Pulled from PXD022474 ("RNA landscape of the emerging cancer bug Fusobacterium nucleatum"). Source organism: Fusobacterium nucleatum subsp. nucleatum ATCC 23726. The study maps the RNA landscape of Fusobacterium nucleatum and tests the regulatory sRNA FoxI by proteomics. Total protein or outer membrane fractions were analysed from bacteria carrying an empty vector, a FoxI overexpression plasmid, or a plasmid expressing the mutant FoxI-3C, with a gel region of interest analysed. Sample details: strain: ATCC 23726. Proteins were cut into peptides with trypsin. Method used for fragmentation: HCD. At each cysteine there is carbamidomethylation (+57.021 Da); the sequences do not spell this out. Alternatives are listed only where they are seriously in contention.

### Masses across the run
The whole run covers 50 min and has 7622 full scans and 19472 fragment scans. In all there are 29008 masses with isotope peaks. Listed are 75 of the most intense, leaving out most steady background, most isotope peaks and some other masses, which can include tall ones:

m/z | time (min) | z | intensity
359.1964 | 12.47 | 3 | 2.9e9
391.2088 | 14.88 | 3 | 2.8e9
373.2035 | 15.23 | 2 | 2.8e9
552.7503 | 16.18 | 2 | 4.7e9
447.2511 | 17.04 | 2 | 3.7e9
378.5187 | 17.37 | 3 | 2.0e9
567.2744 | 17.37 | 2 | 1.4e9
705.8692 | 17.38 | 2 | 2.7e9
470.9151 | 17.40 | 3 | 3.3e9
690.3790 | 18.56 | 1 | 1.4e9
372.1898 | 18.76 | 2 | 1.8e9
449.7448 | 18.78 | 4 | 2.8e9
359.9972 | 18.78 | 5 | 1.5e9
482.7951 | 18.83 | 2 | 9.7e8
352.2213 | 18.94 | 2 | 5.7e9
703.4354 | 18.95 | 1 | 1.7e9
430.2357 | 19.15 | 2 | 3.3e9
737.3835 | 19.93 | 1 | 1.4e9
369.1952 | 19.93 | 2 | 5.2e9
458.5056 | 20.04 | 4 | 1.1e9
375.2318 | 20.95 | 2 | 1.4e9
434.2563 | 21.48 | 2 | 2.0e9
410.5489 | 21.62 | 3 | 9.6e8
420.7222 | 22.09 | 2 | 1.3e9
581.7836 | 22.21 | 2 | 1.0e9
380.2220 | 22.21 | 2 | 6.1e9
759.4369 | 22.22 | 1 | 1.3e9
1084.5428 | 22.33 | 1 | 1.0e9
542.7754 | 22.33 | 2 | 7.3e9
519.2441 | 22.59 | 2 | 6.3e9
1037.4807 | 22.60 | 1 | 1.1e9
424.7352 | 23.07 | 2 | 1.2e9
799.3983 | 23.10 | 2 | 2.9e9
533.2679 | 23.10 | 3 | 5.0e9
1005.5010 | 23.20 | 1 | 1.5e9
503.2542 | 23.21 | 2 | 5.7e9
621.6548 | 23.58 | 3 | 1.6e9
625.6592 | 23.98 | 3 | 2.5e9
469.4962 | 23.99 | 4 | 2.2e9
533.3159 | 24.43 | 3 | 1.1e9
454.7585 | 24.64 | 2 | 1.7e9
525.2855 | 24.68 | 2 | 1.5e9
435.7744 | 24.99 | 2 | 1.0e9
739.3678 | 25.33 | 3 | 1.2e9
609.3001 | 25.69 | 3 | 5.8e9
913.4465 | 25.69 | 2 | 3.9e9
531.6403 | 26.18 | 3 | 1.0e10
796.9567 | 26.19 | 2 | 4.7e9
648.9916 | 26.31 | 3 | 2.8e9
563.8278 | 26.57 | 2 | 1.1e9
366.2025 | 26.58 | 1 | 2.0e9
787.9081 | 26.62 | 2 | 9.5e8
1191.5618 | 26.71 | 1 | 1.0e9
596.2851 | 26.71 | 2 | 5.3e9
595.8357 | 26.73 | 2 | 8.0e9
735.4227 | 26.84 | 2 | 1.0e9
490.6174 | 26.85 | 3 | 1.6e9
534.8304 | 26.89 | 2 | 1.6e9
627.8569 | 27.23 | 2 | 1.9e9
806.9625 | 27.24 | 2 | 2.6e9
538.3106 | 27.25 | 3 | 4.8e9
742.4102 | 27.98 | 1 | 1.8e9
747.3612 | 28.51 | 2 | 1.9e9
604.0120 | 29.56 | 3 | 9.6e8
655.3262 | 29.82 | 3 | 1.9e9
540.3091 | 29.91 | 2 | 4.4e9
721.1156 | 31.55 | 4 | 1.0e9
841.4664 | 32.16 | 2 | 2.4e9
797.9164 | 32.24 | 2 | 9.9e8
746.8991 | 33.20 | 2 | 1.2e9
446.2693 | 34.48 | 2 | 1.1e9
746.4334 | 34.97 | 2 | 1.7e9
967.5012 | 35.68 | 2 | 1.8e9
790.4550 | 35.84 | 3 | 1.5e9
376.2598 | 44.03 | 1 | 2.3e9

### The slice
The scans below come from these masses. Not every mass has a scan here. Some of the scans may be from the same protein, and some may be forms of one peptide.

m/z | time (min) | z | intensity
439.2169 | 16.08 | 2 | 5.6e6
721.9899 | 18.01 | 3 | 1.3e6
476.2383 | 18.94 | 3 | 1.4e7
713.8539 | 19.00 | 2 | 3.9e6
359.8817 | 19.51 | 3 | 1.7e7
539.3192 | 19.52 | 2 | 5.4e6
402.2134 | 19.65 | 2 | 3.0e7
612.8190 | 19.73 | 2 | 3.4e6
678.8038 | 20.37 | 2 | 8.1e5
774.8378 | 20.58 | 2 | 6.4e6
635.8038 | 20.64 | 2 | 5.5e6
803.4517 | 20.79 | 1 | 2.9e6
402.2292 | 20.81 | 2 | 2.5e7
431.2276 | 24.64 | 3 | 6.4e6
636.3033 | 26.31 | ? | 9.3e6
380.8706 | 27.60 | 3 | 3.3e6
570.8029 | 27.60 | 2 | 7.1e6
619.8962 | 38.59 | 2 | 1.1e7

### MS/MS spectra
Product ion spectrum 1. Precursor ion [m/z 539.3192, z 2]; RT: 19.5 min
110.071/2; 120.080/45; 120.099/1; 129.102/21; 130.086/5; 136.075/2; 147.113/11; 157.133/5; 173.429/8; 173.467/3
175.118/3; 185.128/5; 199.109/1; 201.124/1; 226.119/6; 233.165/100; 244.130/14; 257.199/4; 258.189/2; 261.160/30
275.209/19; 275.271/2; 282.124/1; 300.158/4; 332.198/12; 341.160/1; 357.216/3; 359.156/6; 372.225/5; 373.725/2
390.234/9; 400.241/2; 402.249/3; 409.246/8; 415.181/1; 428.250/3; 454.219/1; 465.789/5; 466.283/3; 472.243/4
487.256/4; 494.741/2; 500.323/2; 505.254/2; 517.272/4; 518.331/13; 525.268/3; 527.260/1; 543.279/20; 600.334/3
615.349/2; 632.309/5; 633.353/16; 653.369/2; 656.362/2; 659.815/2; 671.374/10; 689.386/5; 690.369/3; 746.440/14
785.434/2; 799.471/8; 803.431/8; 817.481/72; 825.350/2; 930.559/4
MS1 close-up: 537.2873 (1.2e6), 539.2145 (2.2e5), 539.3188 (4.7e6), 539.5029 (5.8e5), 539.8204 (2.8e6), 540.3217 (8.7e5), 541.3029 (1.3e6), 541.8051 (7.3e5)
Possible peptides:
1. FIALDKDKK: confident
Explained peaks: 147.113 y1 | 275.209 y2 | 390.234 y3 | 518.331 y4 | 633.353 y5 | 746.440 y6 | 373.725 y6^2 | 817.481 y7 | 409.246 y7^2 | 930.559 y8 | 465.789 y8^2 | 261.160 b2 | 332.198 b3 | 803.431 b7 | 129.102 y1-18 | 130.086 y1-17 | 257.199 y2-18 | 372.225 y3-18 | 500.323 y4-18 | 615.349 y5-18 | 799.471 y7-18 | 400.241 y7-18^2 | 671.374 b6-17 | 785.434 b7-18 | 233.165 a2 | 157.133 int(IA-28) | 185.128 int(IA) | 244.130 int(DK) | 300.158 int(ALD) | 357.216 int(LDK) | 359.156 int(DKD) | 428.250 int(ALDK) | 472.243 int(LDKD) | 487.256 int(DKDK) | 120.080 imm. F

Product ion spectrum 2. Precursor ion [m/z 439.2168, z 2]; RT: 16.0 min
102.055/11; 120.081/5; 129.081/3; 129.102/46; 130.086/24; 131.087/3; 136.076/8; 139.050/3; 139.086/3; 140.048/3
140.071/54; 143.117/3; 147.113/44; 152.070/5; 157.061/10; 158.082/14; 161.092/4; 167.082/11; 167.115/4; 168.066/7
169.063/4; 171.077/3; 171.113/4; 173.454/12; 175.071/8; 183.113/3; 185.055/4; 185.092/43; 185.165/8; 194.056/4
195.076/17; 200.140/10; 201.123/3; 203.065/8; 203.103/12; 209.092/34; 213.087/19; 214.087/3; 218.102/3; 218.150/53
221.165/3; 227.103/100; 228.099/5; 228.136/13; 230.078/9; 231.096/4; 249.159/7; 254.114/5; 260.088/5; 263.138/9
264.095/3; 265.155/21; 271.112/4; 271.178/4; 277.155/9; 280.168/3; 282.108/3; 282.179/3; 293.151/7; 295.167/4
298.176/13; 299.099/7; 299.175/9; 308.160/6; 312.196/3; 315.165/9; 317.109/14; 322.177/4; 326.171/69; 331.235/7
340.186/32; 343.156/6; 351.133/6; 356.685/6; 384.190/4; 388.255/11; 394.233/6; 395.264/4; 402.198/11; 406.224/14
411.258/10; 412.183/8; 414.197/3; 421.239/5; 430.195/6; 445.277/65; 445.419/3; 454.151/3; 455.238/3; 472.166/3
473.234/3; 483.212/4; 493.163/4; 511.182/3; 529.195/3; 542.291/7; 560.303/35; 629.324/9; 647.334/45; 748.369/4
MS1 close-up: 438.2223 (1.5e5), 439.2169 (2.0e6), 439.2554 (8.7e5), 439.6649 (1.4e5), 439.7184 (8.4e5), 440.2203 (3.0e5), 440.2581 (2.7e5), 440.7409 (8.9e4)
Possible peptides:
1. ETSDGGLAK: confident
Explained peaks: 147.113 y1 | 218.150 y2 | 331.235 y3 | 388.255 y4 | 445.277 y5 | 560.303 y6 | 647.334 y7 | 231.096 b2 | 129.102 y1-18 | 130.086 y1-17 | 200.140 y2-18 | 201.123 y2-17 | 542.291 y6-18 | 629.324 y7-18 | 315.165 y7-18^2 | 213.087 b2-18 | 472.166 b5-18 | 102.055 a1 | 203.103 a2 | 228.136 int(GGL) | 230.078 int(DGG) | 260.088 int(SDG) | 317.109 int(SDGG)

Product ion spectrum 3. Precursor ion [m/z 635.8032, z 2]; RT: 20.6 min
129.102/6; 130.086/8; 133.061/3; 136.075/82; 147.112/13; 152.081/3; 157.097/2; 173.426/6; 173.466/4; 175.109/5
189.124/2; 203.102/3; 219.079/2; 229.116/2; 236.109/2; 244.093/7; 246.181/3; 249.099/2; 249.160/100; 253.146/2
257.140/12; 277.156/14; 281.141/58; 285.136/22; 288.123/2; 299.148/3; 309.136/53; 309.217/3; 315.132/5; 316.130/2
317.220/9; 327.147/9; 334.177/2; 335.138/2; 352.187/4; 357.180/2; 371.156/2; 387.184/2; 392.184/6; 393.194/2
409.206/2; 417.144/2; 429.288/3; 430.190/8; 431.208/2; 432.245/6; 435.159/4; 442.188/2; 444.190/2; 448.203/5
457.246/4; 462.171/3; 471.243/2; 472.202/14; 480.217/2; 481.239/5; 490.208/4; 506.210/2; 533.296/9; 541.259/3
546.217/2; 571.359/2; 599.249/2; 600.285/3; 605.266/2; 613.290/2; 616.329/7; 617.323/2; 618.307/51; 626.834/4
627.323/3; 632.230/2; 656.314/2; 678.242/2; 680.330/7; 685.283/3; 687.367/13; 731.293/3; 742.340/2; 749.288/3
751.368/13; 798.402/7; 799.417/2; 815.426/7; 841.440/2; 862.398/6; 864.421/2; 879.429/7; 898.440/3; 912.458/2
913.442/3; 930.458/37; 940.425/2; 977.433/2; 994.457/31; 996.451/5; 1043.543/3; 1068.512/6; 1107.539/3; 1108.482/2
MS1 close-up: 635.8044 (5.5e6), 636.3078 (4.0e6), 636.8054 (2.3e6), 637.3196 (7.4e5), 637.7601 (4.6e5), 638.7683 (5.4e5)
Possible peptides:
1. YIDQAM[+15.9949]TDAVK: confident
Explained peaks: 147.112 y1 | 246.181 y2 | 317.220 y3 | 432.245 y4 | 533.296 y5 | 680.330 y6 | 751.368 y7 | 879.429 y8 | 994.457 y9 | 1107.539 y10 | 277.156 b2 | 392.184 b3 | 129.102 y1-18 | 130.086 y1-17 | 616.329 y6-64 | 687.367 y7-64 | 815.426 y8-64 | 862.398 y8-17 | 431.208 y8-18^2 | 930.458 y9-64 | 977.433 y9-17 | 1043.543 y10-64 | 249.160 a2 | 315.132 int(DQA) | 357.180 int(IDQ) | 435.159 int(AM[+15.9949]TD) | 136.075 imm. Y

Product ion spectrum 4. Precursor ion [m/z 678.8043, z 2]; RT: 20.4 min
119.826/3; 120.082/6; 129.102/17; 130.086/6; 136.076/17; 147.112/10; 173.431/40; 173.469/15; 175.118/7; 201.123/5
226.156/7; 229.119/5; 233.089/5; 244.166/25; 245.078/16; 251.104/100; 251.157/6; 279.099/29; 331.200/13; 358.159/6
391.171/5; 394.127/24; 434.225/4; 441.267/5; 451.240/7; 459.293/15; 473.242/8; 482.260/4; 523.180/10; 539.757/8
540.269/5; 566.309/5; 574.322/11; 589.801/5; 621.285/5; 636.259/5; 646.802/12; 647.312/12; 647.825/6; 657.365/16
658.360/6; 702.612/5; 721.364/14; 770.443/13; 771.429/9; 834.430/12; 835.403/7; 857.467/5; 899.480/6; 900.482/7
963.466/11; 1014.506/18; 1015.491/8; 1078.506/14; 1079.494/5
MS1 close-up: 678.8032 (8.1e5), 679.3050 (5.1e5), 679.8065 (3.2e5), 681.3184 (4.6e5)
Possible peptides:
1. DYDELM[+15.9949]DKSPK: confident
Explained peaks: 147.112 y1 | 244.166 y2 | 331.200 y3 | 459.293 y4 | 574.322 y5 | 721.364 y6 | 834.430 y7 | 963.466 y8 | 1078.506 y9 | 539.757 y9^2 | 621.285 y10^2 | 279.099 b2 | 394.127 b3 | 636.259 b5 | 129.102 y1-18 | 130.086 y1-17 | 226.156 y2-18 | 770.443 y7-64 | 899.480 y8-64 | 473.242 y8-18^2 | 1014.506 y9-64 | 251.104 a2 | 646.802 prec-64^2 | 245.078 int(DE) | 358.159 int(DEL) | 136.076 imm. Y | 900.482 y8-64+i

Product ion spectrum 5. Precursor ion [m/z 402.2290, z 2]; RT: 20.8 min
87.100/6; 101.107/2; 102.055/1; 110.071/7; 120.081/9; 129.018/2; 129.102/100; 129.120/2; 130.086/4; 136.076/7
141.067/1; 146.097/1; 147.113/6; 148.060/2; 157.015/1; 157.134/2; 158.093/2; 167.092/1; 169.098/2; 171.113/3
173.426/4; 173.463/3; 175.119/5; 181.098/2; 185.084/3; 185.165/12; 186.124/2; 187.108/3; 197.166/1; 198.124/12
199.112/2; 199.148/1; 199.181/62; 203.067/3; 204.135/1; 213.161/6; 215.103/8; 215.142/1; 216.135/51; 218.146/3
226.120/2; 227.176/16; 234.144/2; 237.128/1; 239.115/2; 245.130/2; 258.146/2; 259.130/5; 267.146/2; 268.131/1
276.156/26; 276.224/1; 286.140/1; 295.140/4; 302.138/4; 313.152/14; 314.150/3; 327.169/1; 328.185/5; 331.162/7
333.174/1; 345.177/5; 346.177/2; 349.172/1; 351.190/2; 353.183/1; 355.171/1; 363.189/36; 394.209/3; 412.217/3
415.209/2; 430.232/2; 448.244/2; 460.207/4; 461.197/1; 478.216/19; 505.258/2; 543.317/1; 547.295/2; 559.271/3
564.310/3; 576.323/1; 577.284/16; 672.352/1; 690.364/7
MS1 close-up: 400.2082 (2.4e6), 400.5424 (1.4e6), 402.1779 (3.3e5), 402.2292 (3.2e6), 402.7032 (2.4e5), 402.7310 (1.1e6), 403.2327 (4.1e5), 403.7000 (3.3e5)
Possible peptides:
1. ILVDSKE: confident
Explained peaks: 148.060 y1 | 276.156 y2 | 363.189 y3 | 478.216 y4 | 577.284 y5 | 690.364 y6 | 227.176 b2 | 258.146 y2-18 | 259.130 y2-17 | 345.177 y3-18 | 460.207 y4-18 | 559.271 y5-18 | 672.352 y6-18 | 199.181 a2 | 302.138 int(VDS) | 313.152 int(DSK-18) | 328.185 int(LVD) | 331.162 int(DSK) | 430.232 int(VDSK) | 101.107 imm. K | 102.055 imm. E

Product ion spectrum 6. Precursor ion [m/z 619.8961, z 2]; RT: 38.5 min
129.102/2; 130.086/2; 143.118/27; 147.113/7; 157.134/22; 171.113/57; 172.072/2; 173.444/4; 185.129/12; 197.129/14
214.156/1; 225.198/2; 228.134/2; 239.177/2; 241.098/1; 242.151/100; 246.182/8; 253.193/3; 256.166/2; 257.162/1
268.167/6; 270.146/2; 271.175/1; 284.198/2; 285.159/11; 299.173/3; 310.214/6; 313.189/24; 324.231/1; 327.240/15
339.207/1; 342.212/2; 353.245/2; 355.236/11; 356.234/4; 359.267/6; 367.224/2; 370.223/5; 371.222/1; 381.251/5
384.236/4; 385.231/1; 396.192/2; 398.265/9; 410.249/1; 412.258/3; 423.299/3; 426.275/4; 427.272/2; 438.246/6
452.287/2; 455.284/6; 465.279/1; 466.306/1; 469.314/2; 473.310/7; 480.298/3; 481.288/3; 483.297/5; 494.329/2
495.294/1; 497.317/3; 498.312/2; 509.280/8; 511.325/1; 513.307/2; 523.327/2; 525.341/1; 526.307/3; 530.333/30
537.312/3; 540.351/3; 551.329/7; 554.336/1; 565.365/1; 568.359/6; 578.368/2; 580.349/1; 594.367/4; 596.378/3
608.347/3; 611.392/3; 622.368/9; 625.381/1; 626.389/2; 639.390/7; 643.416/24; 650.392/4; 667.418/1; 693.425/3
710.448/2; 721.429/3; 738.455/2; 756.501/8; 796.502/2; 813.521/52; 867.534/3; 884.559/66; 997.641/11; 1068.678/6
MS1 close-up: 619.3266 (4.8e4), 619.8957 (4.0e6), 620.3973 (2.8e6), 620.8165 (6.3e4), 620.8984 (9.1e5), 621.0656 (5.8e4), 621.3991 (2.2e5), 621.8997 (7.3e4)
Possible peptides:
1. GLAIAGLIGNLVK: confident
Explained peaks: 147.113 y1 | 246.182 y2 | 359.267 y3 | 473.310 y4 | 530.333 y5 | 643.416 y6 | 756.501 y7 | 813.521 y8 | 884.559 y9 | 997.641 y10 | 1068.678 y11 | 171.113 b2 | 242.151 b3 | 355.236 b4 | 426.275 b5 | 483.297 b6 | 596.378 b7 | 129.102 y1-18 | 130.086 y1-17 | 513.307 y5-17 | 626.389 y6-17 | 796.502 y8-17 | 867.534 y9-17 | 465.279 b6-18 | 578.368 b7-18 | 143.118 a2 | 214.156 a3 | 327.240 a4 | 157.134 int(LA-28) | 172.072 int(GN) | 185.129 int(LA) | 228.134 int(NL) | 256.166 int(AIA) | 284.198 int(GLI) | 285.159 int(IGN) | 313.189 int(AIAG)

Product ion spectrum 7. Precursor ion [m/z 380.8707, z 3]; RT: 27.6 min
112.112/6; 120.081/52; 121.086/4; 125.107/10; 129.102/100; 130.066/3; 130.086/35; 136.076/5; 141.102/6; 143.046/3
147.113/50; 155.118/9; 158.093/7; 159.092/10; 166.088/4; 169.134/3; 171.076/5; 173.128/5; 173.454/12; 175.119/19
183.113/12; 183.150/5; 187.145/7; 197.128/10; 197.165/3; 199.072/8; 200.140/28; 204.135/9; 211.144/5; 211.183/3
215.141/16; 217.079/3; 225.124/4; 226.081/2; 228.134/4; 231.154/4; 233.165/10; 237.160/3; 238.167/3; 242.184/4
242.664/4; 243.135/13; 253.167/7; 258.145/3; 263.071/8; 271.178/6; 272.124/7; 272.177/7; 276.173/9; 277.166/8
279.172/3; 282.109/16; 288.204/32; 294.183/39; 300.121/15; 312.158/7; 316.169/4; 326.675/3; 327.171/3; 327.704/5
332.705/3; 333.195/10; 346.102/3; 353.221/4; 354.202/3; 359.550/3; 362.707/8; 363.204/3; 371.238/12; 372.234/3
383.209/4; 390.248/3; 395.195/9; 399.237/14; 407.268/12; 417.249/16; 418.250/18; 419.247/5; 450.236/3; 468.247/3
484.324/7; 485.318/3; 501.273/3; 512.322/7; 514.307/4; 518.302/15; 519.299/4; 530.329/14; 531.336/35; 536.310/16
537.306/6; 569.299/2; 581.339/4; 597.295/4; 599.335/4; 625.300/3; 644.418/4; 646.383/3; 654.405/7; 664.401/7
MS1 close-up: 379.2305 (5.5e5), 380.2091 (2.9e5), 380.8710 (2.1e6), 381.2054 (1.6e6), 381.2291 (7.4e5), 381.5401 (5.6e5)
Possible peptides:
1. M[+15.9949]DTLKELFK: confident
Explained peaks: 147.113 y1 | 294.183 y2 | 407.268 y3 | 204.135 y3^2 | 536.310 y4 | 664.401 y5 | 332.705 y5^2 | 263.071 b2 | 129.102 y1-18 | 130.086 y1-17 | 276.173 y2-18 | 518.302 y4-18 | 646.383 y5-18 | 199.072 b2-64 | 300.121 b3-64 | 346.102 b3-18 | 120.081 imm. F | 121.086 imm. F+i

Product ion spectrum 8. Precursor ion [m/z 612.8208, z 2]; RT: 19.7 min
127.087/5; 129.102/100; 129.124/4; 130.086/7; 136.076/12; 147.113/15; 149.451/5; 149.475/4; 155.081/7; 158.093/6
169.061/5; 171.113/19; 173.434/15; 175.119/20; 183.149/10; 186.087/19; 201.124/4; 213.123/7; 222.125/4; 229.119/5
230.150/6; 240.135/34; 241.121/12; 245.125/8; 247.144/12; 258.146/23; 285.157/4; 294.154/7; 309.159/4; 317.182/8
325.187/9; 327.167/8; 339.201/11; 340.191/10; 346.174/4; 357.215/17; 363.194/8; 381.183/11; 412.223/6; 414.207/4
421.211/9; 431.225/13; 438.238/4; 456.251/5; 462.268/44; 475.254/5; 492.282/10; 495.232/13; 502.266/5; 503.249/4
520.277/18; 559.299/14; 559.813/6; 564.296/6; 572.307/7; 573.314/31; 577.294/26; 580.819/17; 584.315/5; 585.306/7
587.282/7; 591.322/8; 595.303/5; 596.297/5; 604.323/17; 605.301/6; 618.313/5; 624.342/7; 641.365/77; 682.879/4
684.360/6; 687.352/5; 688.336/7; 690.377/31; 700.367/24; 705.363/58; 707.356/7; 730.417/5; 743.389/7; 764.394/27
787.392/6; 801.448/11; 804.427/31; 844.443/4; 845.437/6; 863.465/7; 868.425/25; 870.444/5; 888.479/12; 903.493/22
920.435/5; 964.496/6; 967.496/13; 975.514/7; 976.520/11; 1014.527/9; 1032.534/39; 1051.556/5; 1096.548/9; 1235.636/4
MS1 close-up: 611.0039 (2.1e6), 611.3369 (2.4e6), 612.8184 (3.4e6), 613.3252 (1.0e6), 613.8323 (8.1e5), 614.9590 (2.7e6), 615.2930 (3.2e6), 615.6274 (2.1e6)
Possible peptides:
1. KEVYPLNSM[+15.9949]K: confident
Explained peaks: 147.113 y1 | 294.154 y2 | 381.183 y3 | 495.232 y4 | 705.363 y6 | 868.425 y7 | 967.496 y8 | 1096.548 y9 | 258.146 b2 | 357.215 b3 | 520.277 b4 | 730.417 b6 | 129.102 y1-18 | 130.086 y1-17 | 317.182 y3-64 | 431.225 y4-64 | 641.365 y6-64 | 687.352 y6-18 | 688.336 y6-17 | 804.427 y7-64 | 903.493 y8-64 | 1032.534 y9-64 | 240.135 b2-18 | 241.121 b2-17 | 339.201 b3-18 | 340.191 b3-17 | 502.266 b4-18 | 503.249 b4-17 | 1014.527 b9-64 | 230.150 a2 | 492.282 a4 | 580.819 prec-64^2 | 325.187 int(PLN) | 412.223 int(PLNS) | 136.076 imm. Y

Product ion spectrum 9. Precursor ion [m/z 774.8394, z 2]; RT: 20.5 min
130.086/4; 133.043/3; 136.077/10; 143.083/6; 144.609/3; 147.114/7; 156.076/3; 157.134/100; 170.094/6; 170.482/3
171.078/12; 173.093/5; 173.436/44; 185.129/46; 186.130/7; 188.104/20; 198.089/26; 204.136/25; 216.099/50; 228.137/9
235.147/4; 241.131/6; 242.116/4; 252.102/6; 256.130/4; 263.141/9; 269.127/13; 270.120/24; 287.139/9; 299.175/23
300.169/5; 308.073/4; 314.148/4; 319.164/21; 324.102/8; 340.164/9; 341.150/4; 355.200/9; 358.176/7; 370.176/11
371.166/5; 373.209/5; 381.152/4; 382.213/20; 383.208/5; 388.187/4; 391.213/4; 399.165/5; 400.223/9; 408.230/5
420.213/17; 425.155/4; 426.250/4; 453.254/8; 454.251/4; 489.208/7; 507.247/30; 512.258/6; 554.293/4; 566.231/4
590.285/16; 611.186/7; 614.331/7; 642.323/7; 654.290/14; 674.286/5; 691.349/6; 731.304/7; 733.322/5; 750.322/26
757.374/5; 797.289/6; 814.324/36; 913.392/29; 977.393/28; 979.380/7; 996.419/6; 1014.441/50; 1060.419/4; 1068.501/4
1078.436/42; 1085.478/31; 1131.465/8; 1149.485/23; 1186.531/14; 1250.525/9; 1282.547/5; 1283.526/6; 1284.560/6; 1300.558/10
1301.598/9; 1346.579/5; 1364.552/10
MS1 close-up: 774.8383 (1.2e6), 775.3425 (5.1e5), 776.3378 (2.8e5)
Possible peptides:
1. AINTATYCM[+15.9949]STDGK: confident
Explained peaks: 147.114 y1 | 204.136 y2 | 319.164 y3 | 420.213 y4 | 507.247 y5 | 654.290 y6 | 814.324 y7 | 1078.436 y9 | 1250.525 y11 | 1364.552 y12 | 185.129 b2 | 299.175 b3 | 400.223 b4 | 130.086 y1-17 | 590.285 y6-64 | 797.289 y7-17 | 1060.419 y9-18 | 1131.465 y10-18 | 566.231 y10-18^2 | 1300.558 y12-64 | 382.213 b4-18 | 453.254 b5-18 | 554.293 b6-18 | 157.134 a2 | 269.127 int(NTA-18) | 287.139 int(NTA) | 388.187 int(NTAT) | 425.155 int(TYC) | 133.043 imm. C(cam) | 136.077 imm. Y

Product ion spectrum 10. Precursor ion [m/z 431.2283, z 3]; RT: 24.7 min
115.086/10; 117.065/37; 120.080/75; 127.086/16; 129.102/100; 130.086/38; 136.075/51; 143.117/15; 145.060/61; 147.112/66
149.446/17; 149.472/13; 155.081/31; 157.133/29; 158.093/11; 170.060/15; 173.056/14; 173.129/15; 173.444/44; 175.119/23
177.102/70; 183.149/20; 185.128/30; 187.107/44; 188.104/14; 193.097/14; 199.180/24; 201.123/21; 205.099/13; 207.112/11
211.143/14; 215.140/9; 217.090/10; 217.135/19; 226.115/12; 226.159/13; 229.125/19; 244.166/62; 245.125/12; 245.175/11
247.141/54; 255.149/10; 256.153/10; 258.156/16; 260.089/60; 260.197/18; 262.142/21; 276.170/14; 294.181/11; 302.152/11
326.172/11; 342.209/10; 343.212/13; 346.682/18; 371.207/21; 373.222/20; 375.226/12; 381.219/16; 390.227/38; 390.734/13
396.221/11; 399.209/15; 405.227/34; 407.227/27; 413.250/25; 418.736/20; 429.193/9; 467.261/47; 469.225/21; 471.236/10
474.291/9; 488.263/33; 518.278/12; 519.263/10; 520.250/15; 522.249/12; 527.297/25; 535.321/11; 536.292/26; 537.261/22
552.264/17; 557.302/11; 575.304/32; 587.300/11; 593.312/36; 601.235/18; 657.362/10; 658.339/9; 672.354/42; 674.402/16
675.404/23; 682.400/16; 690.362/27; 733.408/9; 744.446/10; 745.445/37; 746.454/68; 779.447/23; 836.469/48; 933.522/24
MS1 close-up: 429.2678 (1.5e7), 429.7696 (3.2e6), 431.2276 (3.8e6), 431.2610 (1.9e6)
Possible peptides:
1. SGDVPGPFKYPK: confident
Explained peaks: 147.112 y1 | 244.166 y2 | 407.227 y3 | 535.321 y4 | 682.400 y5 | 779.447 y6 | 390.227 y6^2 | 836.469 y7 | 418.736 y7^2 | 933.522 y8 | 467.261 y8^2 | 145.060 b2 | 260.089 b3 | 129.102 y1-18 | 130.086 y1-17 | 117.065 a2 | 302.152 int(GPF) | 373.222 int(PFK) | 527.297 int(PGPFK) | 690.362 int(PGPFKY) | 120.080 imm. F | 136.075 imm. Y

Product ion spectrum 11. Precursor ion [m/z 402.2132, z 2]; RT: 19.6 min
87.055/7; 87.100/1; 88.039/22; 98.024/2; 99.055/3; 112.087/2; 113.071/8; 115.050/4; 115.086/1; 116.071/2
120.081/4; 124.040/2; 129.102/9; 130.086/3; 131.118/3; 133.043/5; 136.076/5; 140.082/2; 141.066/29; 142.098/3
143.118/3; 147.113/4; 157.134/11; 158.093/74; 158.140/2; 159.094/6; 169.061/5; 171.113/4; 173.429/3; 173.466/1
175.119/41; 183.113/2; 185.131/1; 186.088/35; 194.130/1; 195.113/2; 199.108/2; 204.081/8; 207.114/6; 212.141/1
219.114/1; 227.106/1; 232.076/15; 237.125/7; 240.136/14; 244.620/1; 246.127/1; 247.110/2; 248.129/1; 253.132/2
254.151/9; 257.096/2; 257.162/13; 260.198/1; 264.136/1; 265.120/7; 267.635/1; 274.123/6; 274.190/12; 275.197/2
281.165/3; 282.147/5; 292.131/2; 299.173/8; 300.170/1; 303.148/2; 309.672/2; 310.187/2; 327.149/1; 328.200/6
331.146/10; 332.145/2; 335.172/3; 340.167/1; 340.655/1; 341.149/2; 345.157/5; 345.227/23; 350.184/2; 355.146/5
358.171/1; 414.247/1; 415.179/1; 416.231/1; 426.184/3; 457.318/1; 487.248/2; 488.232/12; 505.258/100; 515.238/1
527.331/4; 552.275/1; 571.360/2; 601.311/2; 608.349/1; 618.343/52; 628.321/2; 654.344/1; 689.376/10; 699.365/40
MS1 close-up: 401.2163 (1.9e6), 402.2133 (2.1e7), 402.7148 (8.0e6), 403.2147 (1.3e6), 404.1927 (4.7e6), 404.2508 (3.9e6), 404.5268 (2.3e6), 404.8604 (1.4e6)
Possible peptides:
1. NAICAVR: confident
Explained peaks: 175.119 y1 | 274.190 y2 | 345.227 y3 | 505.258 y4 | 253.132 y4^2 | 618.343 y5 | 309.672 y5^2 | 689.376 y6 | 186.088 b2 | 299.173 b3 | 257.162 y2-17 | 328.200 y3-17 | 487.248 y4-18 | 488.232 y4-17 | 244.620 y4-17^2 | 601.311 y5-17 | 169.061 b2-17 | 281.165 b3-18 | 282.147 b3-17 | 87.055 a1 | 158.093 a2 | 143.118 int(AV-28) | 157.134 int(AI-28) | 171.113 int(AV) | 185.131 int(AI) | 204.081 int(CA-28) | 232.076 int(CA) | 246.127 int(IC-28) | 274.123 int(IC) | 331.146 int(CAV) | 112.087 imm. R-17 | 133.043 imm. C(cam) | 159.094 a2+i

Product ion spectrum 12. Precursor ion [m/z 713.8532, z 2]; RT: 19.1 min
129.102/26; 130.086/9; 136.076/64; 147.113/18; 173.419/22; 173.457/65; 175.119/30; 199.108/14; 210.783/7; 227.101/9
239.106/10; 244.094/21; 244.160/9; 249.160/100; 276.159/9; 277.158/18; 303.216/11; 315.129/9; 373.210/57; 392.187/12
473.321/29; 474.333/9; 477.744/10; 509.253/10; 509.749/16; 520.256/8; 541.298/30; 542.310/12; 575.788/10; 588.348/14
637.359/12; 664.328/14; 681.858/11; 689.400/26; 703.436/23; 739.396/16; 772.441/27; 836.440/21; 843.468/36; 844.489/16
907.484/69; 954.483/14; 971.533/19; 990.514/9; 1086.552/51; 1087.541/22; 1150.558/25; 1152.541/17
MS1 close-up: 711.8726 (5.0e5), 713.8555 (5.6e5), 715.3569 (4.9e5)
Against scan 3, this peptide measures about 156.10 Da heavier. Shared peaks include scan 3's b2 and b3. Shifted by that mass: scan 3's y1 to 303.216 (y2 here), y3 to 473.321 (y4 here), y4 to 588.348 (y5 here), y5 to 689.400 (y6 here), y6 to 836.440 (y7 here).
Possible peptides:
1. YIDQAM[+15.9949]TDAVKR: confident
Explained peaks: 175.119 y1 | 303.216 y2 | 473.321 y4 | 588.348 y5 | 689.400 y6 | 836.440 y7 | 907.484 y8 | 1150.558 y10 | 575.788 y10^2 | 277.158 b2 | 392.187 b3 | 772.441 y7-64 | 971.533 y9-64 | 509.253 y9-18^2 | 509.749 y9-17^2 | 249.160 a2 | 681.858 prec-64^2 | 244.094 int(DQ) | 136.076 imm. Y

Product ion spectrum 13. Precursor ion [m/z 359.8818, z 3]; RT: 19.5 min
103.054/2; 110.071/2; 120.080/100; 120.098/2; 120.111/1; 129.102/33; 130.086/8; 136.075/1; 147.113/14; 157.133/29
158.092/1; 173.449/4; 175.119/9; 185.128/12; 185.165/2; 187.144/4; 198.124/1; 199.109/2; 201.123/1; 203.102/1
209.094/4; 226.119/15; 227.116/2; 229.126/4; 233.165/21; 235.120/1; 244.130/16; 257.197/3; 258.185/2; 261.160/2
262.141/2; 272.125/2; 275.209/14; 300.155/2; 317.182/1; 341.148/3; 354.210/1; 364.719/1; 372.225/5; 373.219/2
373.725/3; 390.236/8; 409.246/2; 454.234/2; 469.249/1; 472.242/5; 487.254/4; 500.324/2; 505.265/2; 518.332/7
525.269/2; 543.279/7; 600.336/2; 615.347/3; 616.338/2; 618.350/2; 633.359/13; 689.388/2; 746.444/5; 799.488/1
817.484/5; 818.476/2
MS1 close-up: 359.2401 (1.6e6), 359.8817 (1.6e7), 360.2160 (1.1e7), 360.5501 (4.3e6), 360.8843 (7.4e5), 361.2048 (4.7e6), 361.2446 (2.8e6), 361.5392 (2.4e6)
The same neutral mass as scan 1, at another charge and at about the same time. Recurring here: that scan's y2, y3, y4, y5, y6, y6^2, y7 and y7^2.
Possible peptides:
1. FIALDKDKK: confident
Explained peaks: 147.113 y1 | 275.209 y2 | 390.236 y3 | 518.332 y4 | 633.359 y5 | 317.182 y5^2 | 746.444 y6 | 373.725 y6^2 | 817.484 y7 | 409.246 y7^2 | 261.160 b2 | 129.102 y1-18 | 130.086 y1-17 | 257.197 y2-18 | 258.185 y2-17 | 372.225 y3-18 | 500.324 y4-18 | 615.347 y5-18 | 616.338 y5-17 | 364.719 y6-18^2 | 233.165 a2 | 354.210 prec-17^3 | 157.133 int(IA-28) | 185.128 int(IA) | 244.130 int(DK) | 300.155 int(ALD) | 472.242 int(LDKD) | 487.254 int(DKDK) | 120.080 imm. F

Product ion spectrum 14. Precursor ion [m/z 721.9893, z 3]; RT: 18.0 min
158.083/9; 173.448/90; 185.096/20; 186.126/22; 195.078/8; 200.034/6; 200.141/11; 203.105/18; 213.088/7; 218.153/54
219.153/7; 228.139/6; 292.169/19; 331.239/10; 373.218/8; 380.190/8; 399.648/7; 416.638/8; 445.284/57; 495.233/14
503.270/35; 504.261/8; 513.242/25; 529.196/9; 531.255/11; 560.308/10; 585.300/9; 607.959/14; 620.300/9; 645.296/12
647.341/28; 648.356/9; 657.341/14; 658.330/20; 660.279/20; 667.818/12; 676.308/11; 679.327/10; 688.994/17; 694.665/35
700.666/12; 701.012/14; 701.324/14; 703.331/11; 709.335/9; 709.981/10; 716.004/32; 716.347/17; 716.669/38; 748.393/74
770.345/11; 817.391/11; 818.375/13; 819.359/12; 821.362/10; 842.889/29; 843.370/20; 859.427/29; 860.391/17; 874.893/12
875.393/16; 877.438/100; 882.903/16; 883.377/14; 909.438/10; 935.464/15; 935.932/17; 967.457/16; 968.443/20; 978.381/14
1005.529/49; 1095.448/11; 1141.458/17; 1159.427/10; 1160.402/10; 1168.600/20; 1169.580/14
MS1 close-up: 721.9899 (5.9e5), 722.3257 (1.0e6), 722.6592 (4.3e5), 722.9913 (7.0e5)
Compared with scan 2, the neutral mass is about 1286.53 Da heavier. Recurring here: that scan's y2, y3, y5, y6 and y7.
Possible peptides:
1. ETGKDM[+15.9949]CSAYKETSDGGLAK: confident
Explained peaks: 218.153 y2 | 331.239 y3 | 445.284 y5 | 560.308 y6 | 647.341 y7 | 748.393 y8 | 877.438 y9 | 1005.529 y10 | 503.270 y10^2 | 1168.600 y11 | 874.893 y16^2 | 967.457 y18^2 | 531.255 b5 | 200.141 y2-18 | 859.427 y9-18 | 842.889 y16-64^2 | 213.088 b2-18 | 513.242 b5-18 | 660.279 b6-18 | 978.381 b9-18 | 1095.448 b10-64 | 1141.458 b10-18 | 203.105 a2 | 700.666 prec-64^3 | 716.004 prec-18^3 | 228.139 int(GGL) | 875.393 y16^2+i

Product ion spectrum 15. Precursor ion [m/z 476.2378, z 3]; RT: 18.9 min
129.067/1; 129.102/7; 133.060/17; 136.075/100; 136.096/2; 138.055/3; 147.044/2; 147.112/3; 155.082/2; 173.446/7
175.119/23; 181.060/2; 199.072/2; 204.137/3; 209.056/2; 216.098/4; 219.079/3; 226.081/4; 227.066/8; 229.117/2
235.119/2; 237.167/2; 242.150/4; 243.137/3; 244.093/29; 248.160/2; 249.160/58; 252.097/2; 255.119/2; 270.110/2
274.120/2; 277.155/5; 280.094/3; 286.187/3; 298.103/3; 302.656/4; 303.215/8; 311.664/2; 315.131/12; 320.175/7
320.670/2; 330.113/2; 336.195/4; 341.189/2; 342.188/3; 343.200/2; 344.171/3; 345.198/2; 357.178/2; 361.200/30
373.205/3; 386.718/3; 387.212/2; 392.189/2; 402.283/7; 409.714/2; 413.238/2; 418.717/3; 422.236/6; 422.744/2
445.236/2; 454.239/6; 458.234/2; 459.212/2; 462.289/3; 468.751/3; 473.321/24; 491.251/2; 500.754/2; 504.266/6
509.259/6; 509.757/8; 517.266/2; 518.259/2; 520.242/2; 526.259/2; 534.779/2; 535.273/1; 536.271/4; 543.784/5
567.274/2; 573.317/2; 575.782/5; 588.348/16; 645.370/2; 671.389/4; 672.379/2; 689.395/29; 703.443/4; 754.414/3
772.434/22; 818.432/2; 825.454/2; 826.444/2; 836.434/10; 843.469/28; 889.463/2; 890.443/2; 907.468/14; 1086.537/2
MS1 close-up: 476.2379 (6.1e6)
The same neutral mass as scan 12, in a different charge state and at about the same time. Shared peaks include scan 12's y1, y2, y4, y5, y6, y7, y8 and y10^2.
Possible peptides:
1. YIDQAM[+15.9949]TDAVKR: confident
Explained peaks: 175.119 y1 | 303.215 y2 | 402.283 y3 | 473.321 y4 | 237.167 y4^2 | 588.348 y5 | 689.395 y6 | 345.198 y6^2 | 836.434 y7 | 418.717 y7^2 | 907.468 y8 | 454.239 y8^2 | 575.782 y10^2 | 277.155 b2 | 392.189 b3 | 520.242 b4 | 286.187 y2-17 | 671.389 y6-18 | 672.379 y6-17 | 336.195 y6-18^2 | 772.434 y7-64 | 818.432 y7-18 | 386.718 y7-64^2 | 409.714 y7-18^2 | 843.469 y8-64 | 889.463 y8-18 | 890.443 y8-17 | 422.236 y8-64^2 | 445.236 y8-18^2 | 509.259 y9-18^2 | 509.757 y9-17^2 | 543.784 y10-64^2 | 567.274 y10-17^2 | 249.160 a2 | 216.098 int(DQ-28) | 219.079 int(AM[+15.9949]) | 229.117 int(ID) | 244.093 int(DQ) | 315.131 int(DQA) | 357.178 int(IDQ) | 136.075 imm. Y

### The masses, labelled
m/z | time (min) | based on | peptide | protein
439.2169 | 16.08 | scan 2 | ETSDGGLAK | sdaA
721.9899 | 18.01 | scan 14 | ETGKDM[+15.9949]CSAYKETSDGGLAK | sdaA
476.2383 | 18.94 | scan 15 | YIDQAM[+15.9949]TDAVKR | sdaA
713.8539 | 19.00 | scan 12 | YIDQAM[+15.9949]TDAVKR | sdaA
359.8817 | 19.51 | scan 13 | FIALDKDKK | sdaA
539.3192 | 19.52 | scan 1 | FIALDKDKK | sdaA
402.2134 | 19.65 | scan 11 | NAICAVR | sdaA
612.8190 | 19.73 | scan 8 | KEVYPLNSM[+15.9949]K | sdaA
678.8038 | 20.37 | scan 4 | DYDELM[+15.9949]DKSPK | sdaA
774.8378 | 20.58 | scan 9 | AINTATYCM[+15.9949]STDGK | sdaA
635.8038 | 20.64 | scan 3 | YIDQAM[+15.9949]TDAVK | sdaA
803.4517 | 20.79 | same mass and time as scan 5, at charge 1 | ILVDSKE | sdaA
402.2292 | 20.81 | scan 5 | ILVDSKE | sdaA
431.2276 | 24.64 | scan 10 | SGDVPGPFKYPK | sdaA
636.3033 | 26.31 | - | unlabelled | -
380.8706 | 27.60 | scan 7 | M[+15.9949]DTLKELFK | sdaA
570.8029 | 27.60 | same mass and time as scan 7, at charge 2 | M[+15.9949]DTLKELFK | sdaA
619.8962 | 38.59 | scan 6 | GLAIAGLIGNLVK | sdaA

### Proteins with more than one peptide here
- Scans 1, 2, 3, 4, 5, 6, 7, 8, 9, 10, 11, 12, 13, 14 and 15: 13 peptides of L-serine ammonia-lyase (sdaA, D5RCJ4). These scans cover residues 1-9, 88-96, 113-133, 164-175, 180-191, 263-275, 344-364, 378-397 and 402-408 of its 408 residues.